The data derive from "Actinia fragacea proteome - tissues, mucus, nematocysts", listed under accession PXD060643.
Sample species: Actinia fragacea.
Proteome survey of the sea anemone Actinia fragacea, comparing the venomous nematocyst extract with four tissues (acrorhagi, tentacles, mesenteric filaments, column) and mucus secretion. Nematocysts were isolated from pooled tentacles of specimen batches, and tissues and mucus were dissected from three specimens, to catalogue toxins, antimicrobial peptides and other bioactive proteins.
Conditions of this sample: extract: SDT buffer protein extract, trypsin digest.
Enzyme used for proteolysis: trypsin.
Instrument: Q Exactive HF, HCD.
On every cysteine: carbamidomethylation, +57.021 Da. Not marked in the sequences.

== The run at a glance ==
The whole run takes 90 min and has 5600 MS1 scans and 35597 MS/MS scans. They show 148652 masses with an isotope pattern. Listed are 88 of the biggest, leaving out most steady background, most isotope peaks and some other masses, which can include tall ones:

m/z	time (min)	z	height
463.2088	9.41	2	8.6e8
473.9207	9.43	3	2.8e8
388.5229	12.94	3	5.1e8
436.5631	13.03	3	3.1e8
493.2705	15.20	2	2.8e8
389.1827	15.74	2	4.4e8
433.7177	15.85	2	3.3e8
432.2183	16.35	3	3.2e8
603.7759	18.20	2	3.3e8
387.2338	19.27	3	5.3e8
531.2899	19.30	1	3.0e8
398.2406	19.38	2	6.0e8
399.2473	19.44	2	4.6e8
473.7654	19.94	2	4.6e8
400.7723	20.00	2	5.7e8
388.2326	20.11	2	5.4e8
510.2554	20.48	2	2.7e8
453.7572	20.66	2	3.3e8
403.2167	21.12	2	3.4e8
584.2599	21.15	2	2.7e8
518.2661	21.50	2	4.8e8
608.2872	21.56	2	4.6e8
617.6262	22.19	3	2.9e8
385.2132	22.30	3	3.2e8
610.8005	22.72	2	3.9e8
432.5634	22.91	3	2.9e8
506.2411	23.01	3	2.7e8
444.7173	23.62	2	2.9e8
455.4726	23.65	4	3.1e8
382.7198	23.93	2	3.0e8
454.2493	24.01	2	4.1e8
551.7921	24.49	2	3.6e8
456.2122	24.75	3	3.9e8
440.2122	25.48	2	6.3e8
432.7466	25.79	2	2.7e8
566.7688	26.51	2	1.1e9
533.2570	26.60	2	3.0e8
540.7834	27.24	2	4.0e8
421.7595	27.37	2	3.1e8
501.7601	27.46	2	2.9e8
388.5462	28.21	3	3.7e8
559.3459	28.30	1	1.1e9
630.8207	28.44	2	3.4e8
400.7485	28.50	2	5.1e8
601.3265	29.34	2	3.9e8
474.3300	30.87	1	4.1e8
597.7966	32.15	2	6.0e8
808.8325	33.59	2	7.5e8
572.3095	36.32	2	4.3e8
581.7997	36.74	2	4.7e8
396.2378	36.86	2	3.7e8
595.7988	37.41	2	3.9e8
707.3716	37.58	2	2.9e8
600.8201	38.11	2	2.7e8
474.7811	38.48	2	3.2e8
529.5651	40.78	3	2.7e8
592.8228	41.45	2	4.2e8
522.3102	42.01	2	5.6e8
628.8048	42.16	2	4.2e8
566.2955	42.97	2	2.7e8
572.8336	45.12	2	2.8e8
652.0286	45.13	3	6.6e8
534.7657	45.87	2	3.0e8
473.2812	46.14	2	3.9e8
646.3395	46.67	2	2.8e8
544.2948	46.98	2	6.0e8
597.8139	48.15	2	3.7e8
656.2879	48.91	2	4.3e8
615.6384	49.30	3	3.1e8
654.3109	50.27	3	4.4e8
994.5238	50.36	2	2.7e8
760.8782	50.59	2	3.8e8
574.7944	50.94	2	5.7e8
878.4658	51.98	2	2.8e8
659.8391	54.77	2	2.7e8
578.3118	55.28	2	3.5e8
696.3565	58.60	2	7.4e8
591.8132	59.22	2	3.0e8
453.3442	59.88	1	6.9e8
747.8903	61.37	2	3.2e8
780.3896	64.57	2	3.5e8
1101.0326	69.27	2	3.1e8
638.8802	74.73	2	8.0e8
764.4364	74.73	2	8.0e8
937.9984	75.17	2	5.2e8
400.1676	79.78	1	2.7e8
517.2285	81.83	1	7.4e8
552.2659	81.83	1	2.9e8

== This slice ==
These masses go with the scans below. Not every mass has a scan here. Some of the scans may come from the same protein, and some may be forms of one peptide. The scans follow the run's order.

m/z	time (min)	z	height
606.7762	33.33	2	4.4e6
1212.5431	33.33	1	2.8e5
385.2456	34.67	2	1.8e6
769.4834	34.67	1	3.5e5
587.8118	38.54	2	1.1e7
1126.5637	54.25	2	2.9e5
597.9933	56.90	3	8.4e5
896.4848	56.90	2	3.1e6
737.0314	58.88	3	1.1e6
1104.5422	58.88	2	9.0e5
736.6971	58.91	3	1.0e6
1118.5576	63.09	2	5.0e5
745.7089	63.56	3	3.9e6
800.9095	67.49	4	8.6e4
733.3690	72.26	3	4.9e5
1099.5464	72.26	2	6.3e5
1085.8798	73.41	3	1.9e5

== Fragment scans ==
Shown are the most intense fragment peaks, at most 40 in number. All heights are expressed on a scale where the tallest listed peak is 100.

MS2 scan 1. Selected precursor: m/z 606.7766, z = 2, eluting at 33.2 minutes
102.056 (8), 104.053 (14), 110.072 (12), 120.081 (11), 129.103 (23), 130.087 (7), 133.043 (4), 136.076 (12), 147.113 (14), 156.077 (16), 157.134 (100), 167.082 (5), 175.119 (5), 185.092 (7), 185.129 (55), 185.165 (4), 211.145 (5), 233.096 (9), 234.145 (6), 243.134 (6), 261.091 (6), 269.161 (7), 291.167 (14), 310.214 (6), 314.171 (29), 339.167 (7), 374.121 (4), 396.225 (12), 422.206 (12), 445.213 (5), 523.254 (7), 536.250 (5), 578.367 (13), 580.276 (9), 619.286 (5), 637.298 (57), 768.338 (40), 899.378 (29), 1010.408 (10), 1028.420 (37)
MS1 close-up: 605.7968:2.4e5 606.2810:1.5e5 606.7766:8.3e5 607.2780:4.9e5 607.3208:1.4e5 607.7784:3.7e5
Possible identities:
1. AIEMMGGTMGSK (99%)
Peaks accounted for:
102.056 8 imm(E)
104.053 14 imm(M)
110.072 12 ?
120.081 11 ?
129.103 23 y1-18
130.087 7 y1-17
133.043 4 ?
136.076 12 ?
147.113 14 y1
156.077 16 ?
157.134 100 a2
167.082 5 ?
175.119 5 ?
185.092 7 ?
185.129 55 b2
185.165 4 ?
211.145 5 ?
233.096 9 int. TM
234.145 6 y2
243.134 6 int. IE
261.091 6 int. EM
269.161 7 ?
291.167 14 y3
310.214 6 ?
314.171 29 b3
339.167 7 ?
374.121 4 ?
396.225 12 ?
422.206 12 y4
445.213 5 b4
523.254 7 y5
536.250 5 ?
578.367 13 ?
580.276 9 y6
619.286 5 y7-18
637.298 57 y7
768.338 40 y8
899.378 29 y9
1010.408 10 y10-18
1028.420 37 y10

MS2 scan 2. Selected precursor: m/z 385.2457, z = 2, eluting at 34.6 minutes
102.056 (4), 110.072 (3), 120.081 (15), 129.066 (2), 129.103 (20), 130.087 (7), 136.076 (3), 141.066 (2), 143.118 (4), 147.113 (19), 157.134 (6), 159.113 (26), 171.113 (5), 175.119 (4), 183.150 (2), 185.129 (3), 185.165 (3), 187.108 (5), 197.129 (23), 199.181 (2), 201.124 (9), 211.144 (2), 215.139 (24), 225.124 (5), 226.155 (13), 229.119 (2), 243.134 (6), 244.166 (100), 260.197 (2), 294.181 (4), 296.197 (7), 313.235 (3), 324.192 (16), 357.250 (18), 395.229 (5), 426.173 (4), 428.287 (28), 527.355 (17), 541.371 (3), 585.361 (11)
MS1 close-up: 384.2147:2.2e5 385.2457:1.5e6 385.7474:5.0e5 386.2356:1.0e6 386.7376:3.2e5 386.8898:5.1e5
Possible identities:
1. ELVALPK (98%)
Peaks accounted for:
102.056 4 a1
110.072 3 ?
120.081 15 ?
129.066 2 ?
129.103 20 y1-18
130.087 7 y1-17
136.076 3 ?
141.066 2 ?
143.118 4 int. VA-28
147.113 19 y1
157.134 6 int. AL-28
159.113 26 ?
171.113 5 int. VA
175.119 4 ?
183.150 2 int. LP-28
185.129 3 int. AL
185.165 3 ?
187.108 5 ?
197.129 23 ?
199.181 2 ?
201.124 9 ?
211.144 2 int. LP
215.139 24 a2
225.124 5 b2-18
226.155 13 y2-18
229.119 2 ?
243.134 6 b2
244.166 100 y2
260.197 2 ?
294.181 4 ?
296.197 7 ?
313.235 3 ?
324.192 16 b3-18
357.250 18 y3
395.229 5 b4-18
426.173 4 ?
428.287 28 y4
527.355 17 y5
541.371 3 ?
585.361 11 ?

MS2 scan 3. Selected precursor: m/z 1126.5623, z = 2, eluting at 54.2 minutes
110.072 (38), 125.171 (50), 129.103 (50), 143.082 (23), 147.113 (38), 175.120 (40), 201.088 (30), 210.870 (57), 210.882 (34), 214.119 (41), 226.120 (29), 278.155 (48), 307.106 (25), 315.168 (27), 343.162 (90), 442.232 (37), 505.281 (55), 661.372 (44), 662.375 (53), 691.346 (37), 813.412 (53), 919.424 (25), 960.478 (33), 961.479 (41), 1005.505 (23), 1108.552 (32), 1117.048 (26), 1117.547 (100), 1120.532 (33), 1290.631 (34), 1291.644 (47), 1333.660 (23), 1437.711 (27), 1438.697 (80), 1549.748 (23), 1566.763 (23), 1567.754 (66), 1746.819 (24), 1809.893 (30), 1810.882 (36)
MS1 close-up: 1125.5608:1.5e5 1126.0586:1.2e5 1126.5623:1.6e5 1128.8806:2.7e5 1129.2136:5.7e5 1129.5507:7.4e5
Possible identities:
1. AAAEVNKEFGLDQSVADNIMK isolated at M+2 (99%)
Peaks accounted for:
110.072 38 ?
125.171 50 ?
129.103 50 y1-18
143.082 23 b2
147.113 38 y1
175.120 40 ?
201.088 30 ?
210.870 57 ?
210.882 34 ?
214.119 41 b3
226.120 29 ?
278.155 48 y2
307.106 25 ?
315.168 27 a4
343.162 90 b4
442.232 37 b5
505.281 55 y4
661.372 44 ?
662.375 53 ?
691.346 37 y6
813.412 53 b8
919.424 25 ?
960.478 33 b9
961.479 41 b9 13C
1005.505 23 y9
1108.552 32 ?
1117.048 26 parent-17^2
1117.547 100 parent-17^2 13C
1120.532 33 y10
1290.631 34 y12
1291.644 47 y12 13C
1333.660 23 ?
1437.711 27 y13
1438.697 80 ?
1549.748 23 ?
1566.763 23 y14
1567.754 66 y14 13C
1746.819 24 ?
1809.893 30 ?
1810.882 36 ?

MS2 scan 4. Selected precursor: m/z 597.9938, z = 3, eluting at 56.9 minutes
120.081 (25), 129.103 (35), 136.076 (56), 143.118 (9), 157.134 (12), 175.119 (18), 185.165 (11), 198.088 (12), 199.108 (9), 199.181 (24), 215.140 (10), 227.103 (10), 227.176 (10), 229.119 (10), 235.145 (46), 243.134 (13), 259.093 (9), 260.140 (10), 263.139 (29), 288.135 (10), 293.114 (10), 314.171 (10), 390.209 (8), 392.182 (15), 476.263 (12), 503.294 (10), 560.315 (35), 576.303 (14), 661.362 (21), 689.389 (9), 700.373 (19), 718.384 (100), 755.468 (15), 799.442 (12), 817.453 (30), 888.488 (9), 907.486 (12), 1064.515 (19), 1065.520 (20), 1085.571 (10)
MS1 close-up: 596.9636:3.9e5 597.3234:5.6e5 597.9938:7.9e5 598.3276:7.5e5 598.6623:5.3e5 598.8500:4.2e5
Possible identities:
1. VYELAIGGTAVGTGLNTR (99%)
Peaks accounted for:
120.081 25 ?
129.103 35 ?
136.076 56 imm(Y)
143.118 9 ?
157.134 12 ?
175.119 18 y1
185.165 11 ?
198.088 12 ?
199.108 9 ?
199.181 24 ?
215.140 10 int. EL-28
227.103 10 ?
227.176 10 ?
229.119 10 ?
235.145 46 a2
243.134 13 int. EL
259.093 9 ?
260.140 10 ?
263.139 29 b2
288.135 10 ?
293.114 10 int. YE
314.171 10 int. ELA
390.209 8 y3
392.182 15 b3
476.263 12 ?
503.294 10 y4
560.315 35 y5
576.303 14 b5
661.362 21 y6
689.389 9 b6
700.373 19 y7-18
718.384 100 y7
755.468 15 ?
799.442 12 y8-18
817.453 30 y8
888.488 9 y9
907.486 12 ?
1064.515 19 ?
1065.520 20 ?
1085.571 10 y12-18

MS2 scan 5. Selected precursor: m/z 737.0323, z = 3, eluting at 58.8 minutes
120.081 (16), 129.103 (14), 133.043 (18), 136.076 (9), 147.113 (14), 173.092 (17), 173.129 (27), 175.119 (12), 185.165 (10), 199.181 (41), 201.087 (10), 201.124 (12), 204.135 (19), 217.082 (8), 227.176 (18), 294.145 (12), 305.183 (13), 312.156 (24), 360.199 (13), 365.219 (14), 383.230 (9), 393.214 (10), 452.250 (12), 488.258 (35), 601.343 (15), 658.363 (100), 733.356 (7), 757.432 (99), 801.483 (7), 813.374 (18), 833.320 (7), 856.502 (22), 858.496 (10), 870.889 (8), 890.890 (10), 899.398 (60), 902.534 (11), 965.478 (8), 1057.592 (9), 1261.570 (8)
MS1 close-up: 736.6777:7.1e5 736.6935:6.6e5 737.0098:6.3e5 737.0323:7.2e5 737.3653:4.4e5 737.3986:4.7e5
Possible identities:
1. LIGDASSAFTDNCVVGIQANR isolated at M+1 (90%)
Peaks accounted for:
120.081 16 imm(F)
129.103 14 ?
133.043 18 imm(C(cam))
136.076 9 ?
147.113 14 ?
173.092 17 ?
173.129 27 ?
175.119 12 y1
185.165 10 ?
199.181 41 a2
201.087 10 ?
201.124 12 ?
204.135 19 ?
217.082 8 int. TD
227.176 18 b2
294.145 12 ?
305.183 13 ?
312.156 24 ?
360.199 13 y3
365.219 14 ?
383.230 9 ?
393.214 10 ?
452.250 12 b5-18
488.258 35 y4
601.343 15 y5
658.363 100 y6
733.356 7 ?
757.432 99 y7
801.483 7 ?
813.374 18 ?
833.320 7 ?
856.502 22 y8
858.496 10 ?
870.889 8 ?
890.890 10 ?
899.398 60 ?
902.534 11 ?
965.478 8 ?
1057.592 9 ?
1261.570 8 ?

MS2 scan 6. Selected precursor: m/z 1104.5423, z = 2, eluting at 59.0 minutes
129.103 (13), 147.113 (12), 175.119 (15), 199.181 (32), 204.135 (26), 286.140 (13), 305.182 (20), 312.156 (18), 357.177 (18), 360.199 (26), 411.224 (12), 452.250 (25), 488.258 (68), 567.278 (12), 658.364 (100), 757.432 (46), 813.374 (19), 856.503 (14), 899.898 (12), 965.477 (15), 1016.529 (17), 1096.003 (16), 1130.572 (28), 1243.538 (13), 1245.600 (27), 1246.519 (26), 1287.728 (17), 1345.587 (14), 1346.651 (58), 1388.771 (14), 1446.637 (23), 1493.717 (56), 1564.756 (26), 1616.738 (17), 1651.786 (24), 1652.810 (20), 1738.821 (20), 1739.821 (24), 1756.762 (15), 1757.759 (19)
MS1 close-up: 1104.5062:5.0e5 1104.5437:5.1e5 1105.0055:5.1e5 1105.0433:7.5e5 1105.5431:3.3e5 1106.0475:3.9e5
Possible identities:
1. LIGDASSAFTDNCVVGIQANR (99%)
Peaks accounted for:
129.103 13 ?
147.113 12 ?
175.119 15 y1
199.181 32 a2
204.135 26 ?
286.140 13 int. IGD
305.182 20 ?
312.156 18 ?
357.177 18 int. IGDA
360.199 26 y3
411.224 12 ?
452.250 25 b5-18
488.258 68 y4
567.278 12 ?
658.364 100 y6
757.432 46 y7
813.374 19 ?
856.503 14 y8
899.898 12 ?
965.477 15 ?
1016.529 17 y9
1096.003 16 ?
1130.572 28 y10
1243.538 13 ?
1245.600 27 y11
1246.519 26 ?
1287.728 17 ?
1345.587 14 ?
1346.651 58 y12
1388.771 14 ?
1446.637 23 ?
1493.717 56 y13
1564.756 26 y14
1616.738 17 ?
1651.786 24 y15
1652.810 20 ?
1738.821 20 y16
1739.821 24 y16 13C
1756.762 15 ?
1757.759 19 ?

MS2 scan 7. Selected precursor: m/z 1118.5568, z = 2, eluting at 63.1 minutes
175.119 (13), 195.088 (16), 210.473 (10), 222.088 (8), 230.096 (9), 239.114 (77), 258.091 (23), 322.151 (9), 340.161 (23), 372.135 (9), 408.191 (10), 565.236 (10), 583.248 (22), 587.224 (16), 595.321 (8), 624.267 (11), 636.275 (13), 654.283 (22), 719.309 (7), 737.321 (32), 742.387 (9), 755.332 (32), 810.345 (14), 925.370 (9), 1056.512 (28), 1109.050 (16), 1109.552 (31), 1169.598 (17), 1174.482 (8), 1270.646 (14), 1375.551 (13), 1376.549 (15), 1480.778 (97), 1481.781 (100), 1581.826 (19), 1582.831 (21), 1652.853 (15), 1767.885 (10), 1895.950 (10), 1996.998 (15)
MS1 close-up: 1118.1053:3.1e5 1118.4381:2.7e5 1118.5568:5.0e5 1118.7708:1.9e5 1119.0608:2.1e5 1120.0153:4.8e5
Possible identities:
1. THTQDATPLTLGQEFSAYVR isolated at M+1 (99%)
Peaks accounted for:
175.119 13 y1
195.088 16 ?
210.473 10 ?
222.088 8 ?
230.096 9 ?
239.114 77 b2
258.091 23 ?
322.151 9 b3-18
340.161 23 b3
372.135 9 ?
408.191 10 ?
565.236 10 b5-18
583.248 22 b5
587.224 16 ?
595.321 8 y5
624.267 11 ?
636.275 13 b6-18
654.283 22 b6
719.309 7 ?
737.321 32 b7-18
742.387 9 y6
755.332 32 b7
810.345 14 ?
925.370 9 ?
1056.512 28 y9
1109.050 16 parent-18^2
1109.552 31 parent-17^2
1169.598 17 y10
1174.482 8 ?
1270.646 14 y11
1375.551 13 ?
1376.549 15 ?
1480.778 97 y13
1481.781 100 y13 13C
1581.826 19 y14
1582.831 21 y14 13C
1652.853 15 y15
1767.885 10 y16
1895.950 10 y17
1996.998 15 y18

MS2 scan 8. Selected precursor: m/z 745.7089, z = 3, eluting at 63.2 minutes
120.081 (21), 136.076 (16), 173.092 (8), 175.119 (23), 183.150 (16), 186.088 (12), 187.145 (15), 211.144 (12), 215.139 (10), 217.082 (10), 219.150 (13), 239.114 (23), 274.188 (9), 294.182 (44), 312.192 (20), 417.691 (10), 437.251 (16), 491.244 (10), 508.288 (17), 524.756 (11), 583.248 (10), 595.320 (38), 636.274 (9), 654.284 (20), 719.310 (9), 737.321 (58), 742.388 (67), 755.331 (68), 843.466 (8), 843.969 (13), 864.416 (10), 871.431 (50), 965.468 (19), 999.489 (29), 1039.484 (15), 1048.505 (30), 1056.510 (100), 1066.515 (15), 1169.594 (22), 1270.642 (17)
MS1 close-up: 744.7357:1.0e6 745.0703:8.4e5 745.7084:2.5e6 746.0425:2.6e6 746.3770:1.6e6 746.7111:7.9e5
Possible identities:
1. THTQDATPLTLGQEFSAYVR (99%)
Peaks accounted for:
120.081 21 imm(F)
136.076 16 imm(Y)
173.092 8 int. AT
175.119 23 y1
183.150 16 int. PL-28
186.088 12 int. GQ
187.145 15 int. LT-28
211.144 12 int. PL
215.139 10 int. LT
217.082 10 ?
219.150 13 ?
239.114 23 b2
274.188 9 y2
294.182 44 int. TPL-18
312.192 20 int. TPL
417.691 10 b8-18^2
437.251 16 y3
491.244 10 y8-18^2
508.288 17 y4
524.756 11 b10-18^2
583.248 10 b5
595.320 38 y5
636.274 9 b6-18
654.284 20 b6
719.310 9 ?
737.321 58 b7-18
742.388 67 y6
755.331 68 b7
843.466 8 ?
843.969 13 ?
864.416 10 b16^2
871.431 50 y7
965.468 19 b9
999.489 29 y8
1039.484 15 y9-17
1048.505 30 b10-18
1056.510 100 y9
1066.515 15 b10
1169.594 22 y10
1270.642 17 y11

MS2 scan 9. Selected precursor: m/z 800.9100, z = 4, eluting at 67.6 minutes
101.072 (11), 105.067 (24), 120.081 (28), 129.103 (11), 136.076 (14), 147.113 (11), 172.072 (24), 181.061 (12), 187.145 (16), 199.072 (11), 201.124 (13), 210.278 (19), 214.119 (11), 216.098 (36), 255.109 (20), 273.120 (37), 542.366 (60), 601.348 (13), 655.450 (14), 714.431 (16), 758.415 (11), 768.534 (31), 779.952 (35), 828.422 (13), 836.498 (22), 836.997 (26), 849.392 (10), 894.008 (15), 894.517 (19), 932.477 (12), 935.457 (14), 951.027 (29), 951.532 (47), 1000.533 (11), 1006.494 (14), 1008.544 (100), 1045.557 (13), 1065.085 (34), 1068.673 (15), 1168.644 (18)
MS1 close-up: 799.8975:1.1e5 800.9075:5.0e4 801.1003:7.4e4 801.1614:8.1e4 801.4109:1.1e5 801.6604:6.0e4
Possible identities:
1. SQSSNDTFPTAMHVACAVEVNSVLIPGLKK (60%)
Peaks accounted for:
101.072 11 imm(Q)
105.067 24 ?
120.081 28 imm(F)
129.103 11 y1-18
136.076 14 ?
147.113 11 y1
172.072 24 ?
181.061 12 ?
187.145 16 ?
199.072 11 b2-17
201.124 13 ?
210.278 19 ?
214.119 11 ?
216.098 36 b2
255.109 20 ?
273.120 37 ?
542.366 60 y5
601.348 13 ?
655.450 14 y6
714.431 16 ?
758.415 11 ?
768.534 31 y7
779.952 35 ?
828.422 13 ?
836.498 22 ?
836.997 26 ?
849.392 10 ?
894.008 15 ?
894.517 19 ?
932.477 12 ?
935.457 14 ?
951.027 29 ?
951.532 47 ?
1000.533 11 ?
1006.494 14 ?
1008.544 100 ?
1045.557 13 ?
1065.085 34 ?
1068.673 15 y10
1168.644 18 ?

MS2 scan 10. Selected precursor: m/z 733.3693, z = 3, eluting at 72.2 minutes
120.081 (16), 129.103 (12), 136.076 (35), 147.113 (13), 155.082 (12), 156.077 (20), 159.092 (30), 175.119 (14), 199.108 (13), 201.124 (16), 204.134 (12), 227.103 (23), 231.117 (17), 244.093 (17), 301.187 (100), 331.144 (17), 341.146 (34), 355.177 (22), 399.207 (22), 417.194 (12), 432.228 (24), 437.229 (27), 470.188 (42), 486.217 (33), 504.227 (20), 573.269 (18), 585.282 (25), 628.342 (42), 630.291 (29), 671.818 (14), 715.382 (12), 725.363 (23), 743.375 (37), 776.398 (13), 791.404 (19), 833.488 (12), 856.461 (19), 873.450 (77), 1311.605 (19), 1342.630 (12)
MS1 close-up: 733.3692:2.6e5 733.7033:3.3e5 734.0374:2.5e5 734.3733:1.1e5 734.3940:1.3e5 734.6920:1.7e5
Possible identities:
1. CGLGELLLPENEPGSSIMPGK (99%)
Peaks accounted for:
120.081 16 ?
129.103 12 y1-18
136.076 35 ?
147.113 13 y1
155.082 12 int. PG
156.077 20 ?
159.092 30 ?
175.119 14 ?
199.108 13 int. PE-28
201.124 16 int. SI
204.134 12 y2
227.103 23 int. PE
231.117 17 ?
244.093 17 int. EN
301.187 100 y3
331.144 17 b3
341.146 34 int. PEN
355.177 22 ?
399.207 22 int. IMPG
417.194 12 ?
432.228 24 y4
437.229 27 y9^2
470.188 42 int. PENE
486.217 33 ?
504.227 20 ?
573.269 18 int. PGSSIM
585.282 25 ?
628.342 42 ?
630.291 29 b6
671.818 14 y13^2
715.382 12 a7
725.363 23 b7-18
743.375 37 b7
776.398 13 y8
791.404 19 ?
833.488 12 ?
856.461 19 b8
873.450 77 y9
1311.605 19 ?
1342.630 12 y13

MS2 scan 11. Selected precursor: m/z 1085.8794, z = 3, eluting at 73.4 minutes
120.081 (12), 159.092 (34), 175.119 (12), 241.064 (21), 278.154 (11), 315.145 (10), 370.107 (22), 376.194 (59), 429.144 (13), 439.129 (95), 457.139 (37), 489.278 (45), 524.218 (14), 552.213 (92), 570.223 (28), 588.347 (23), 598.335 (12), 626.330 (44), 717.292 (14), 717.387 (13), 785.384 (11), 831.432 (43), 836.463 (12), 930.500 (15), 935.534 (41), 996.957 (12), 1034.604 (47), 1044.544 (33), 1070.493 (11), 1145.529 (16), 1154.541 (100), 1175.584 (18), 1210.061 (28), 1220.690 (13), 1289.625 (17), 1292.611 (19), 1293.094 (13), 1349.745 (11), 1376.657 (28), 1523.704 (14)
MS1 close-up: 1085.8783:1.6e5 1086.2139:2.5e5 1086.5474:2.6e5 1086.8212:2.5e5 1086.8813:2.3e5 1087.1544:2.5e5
Possible identities:
1. LIDHFPLVVWQTGSGTQSNMNVNEVISNR (99%)
Peaks accounted for:
120.081 12 imm(F)
159.092 34 imm(W)
175.119 12 y1
241.064 21 ?
278.154 11 ?
315.145 10 int. WQ
370.107 22 ?
376.194 59 y3
429.144 13 ?
439.129 95 ?
457.139 37 ?
489.278 45 y4
524.218 14 ?
552.213 92 ?
570.223 28 ?
588.347 23 y5
598.335 12 a5
626.330 44 b5
717.292 14 ?
717.387 13 y6
785.384 11 ?
831.432 43 y7
836.463 12 b7
930.500 15 y8
935.534 41 b8
996.957 12 ?
1034.604 47 b9
1044.544 33 y9
1070.493 11 ?
1145.529 16 ?
1154.541 100 ?
1175.584 18 y10
1210.061 28 ?
1220.690 13 b10
1289.625 17 y11
1292.611 19 ?
1293.094 13 ?
1349.745 11 ?
1376.657 28 y12
1523.704 14 ?

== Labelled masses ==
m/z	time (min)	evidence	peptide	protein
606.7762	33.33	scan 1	AIEMMGGTMGSK	fumarate hydratase (A0A6P8HN98)
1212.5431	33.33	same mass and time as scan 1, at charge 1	AIEMMGGTMGSK	fumarate hydratase (A0A6P8HN98)
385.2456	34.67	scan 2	ELVALPK	Leucine-rich repeat-containing protein 59-like (A0A6P8IE77)
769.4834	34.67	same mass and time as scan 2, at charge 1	ELVALPK	Leucine-rich repeat-containing protein 59-like (A0A6P8IE77)
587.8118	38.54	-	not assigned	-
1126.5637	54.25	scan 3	AAAEVNKEFGLDQSVADNIMK isolated at M+2	fumarate hydratase (A0A6P8HN98)
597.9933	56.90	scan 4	VYELAIGGTAVGTGLNTR	fumarate hydratase (A0A6P8HN98)
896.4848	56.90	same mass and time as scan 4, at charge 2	VYELAIGGTAVGTGLNTR	fumarate hydratase (A0A6P8HN98)
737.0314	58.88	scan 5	LIGDASSAFTDNCVVGIQANR isolated at M+1	fumarate hydratase (A0A6P8HN98)
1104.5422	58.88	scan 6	LIGDASSAFTDNCVVGIQANR	fumarate hydratase (A0A6P8HN98)
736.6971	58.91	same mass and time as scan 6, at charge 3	LIGDASSAFTDNCVVGIQANR	fumarate hydratase (A0A6P8HN98)
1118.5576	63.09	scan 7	THTQDATPLTLGQEFSAYVR isolated at M+1	fumarate hydratase (A0A6P8HN98)
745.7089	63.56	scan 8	THTQDATPLTLGQEFSAYVR	fumarate hydratase (A0A6P8HN98)
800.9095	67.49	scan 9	SQSSNDTFPTAMHVACAVEVNSVLIPGLKK (uncertain)	fumarate hydratase (A0A6P8HN98), if the peptide is right
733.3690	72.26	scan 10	CGLGELLLPENEPGSSIMPGK	fumarate hydratase (A0A6P8HN98)
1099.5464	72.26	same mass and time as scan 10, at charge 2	CGLGELLLPENEPGSSIMPGK	fumarate hydratase (A0A6P8HN98)
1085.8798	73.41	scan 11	LIDHFPLVVWQTGSGTQSNMNVNEVISNR	fumarate hydratase (A0A6P8HN98)

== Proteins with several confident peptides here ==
- Scans 1, 3, 4, 5, 6, 7, 8, 10 and 11: 7 peptides of fumarate hydratase (LOC116294387, A0A6P8HN98, Actinia tenebrosa). These scans cover residues 90-110, 120-160, 222-241, 257-274, 339-359 and 410-430 of its 498 residues. Scan 9 may belong here too.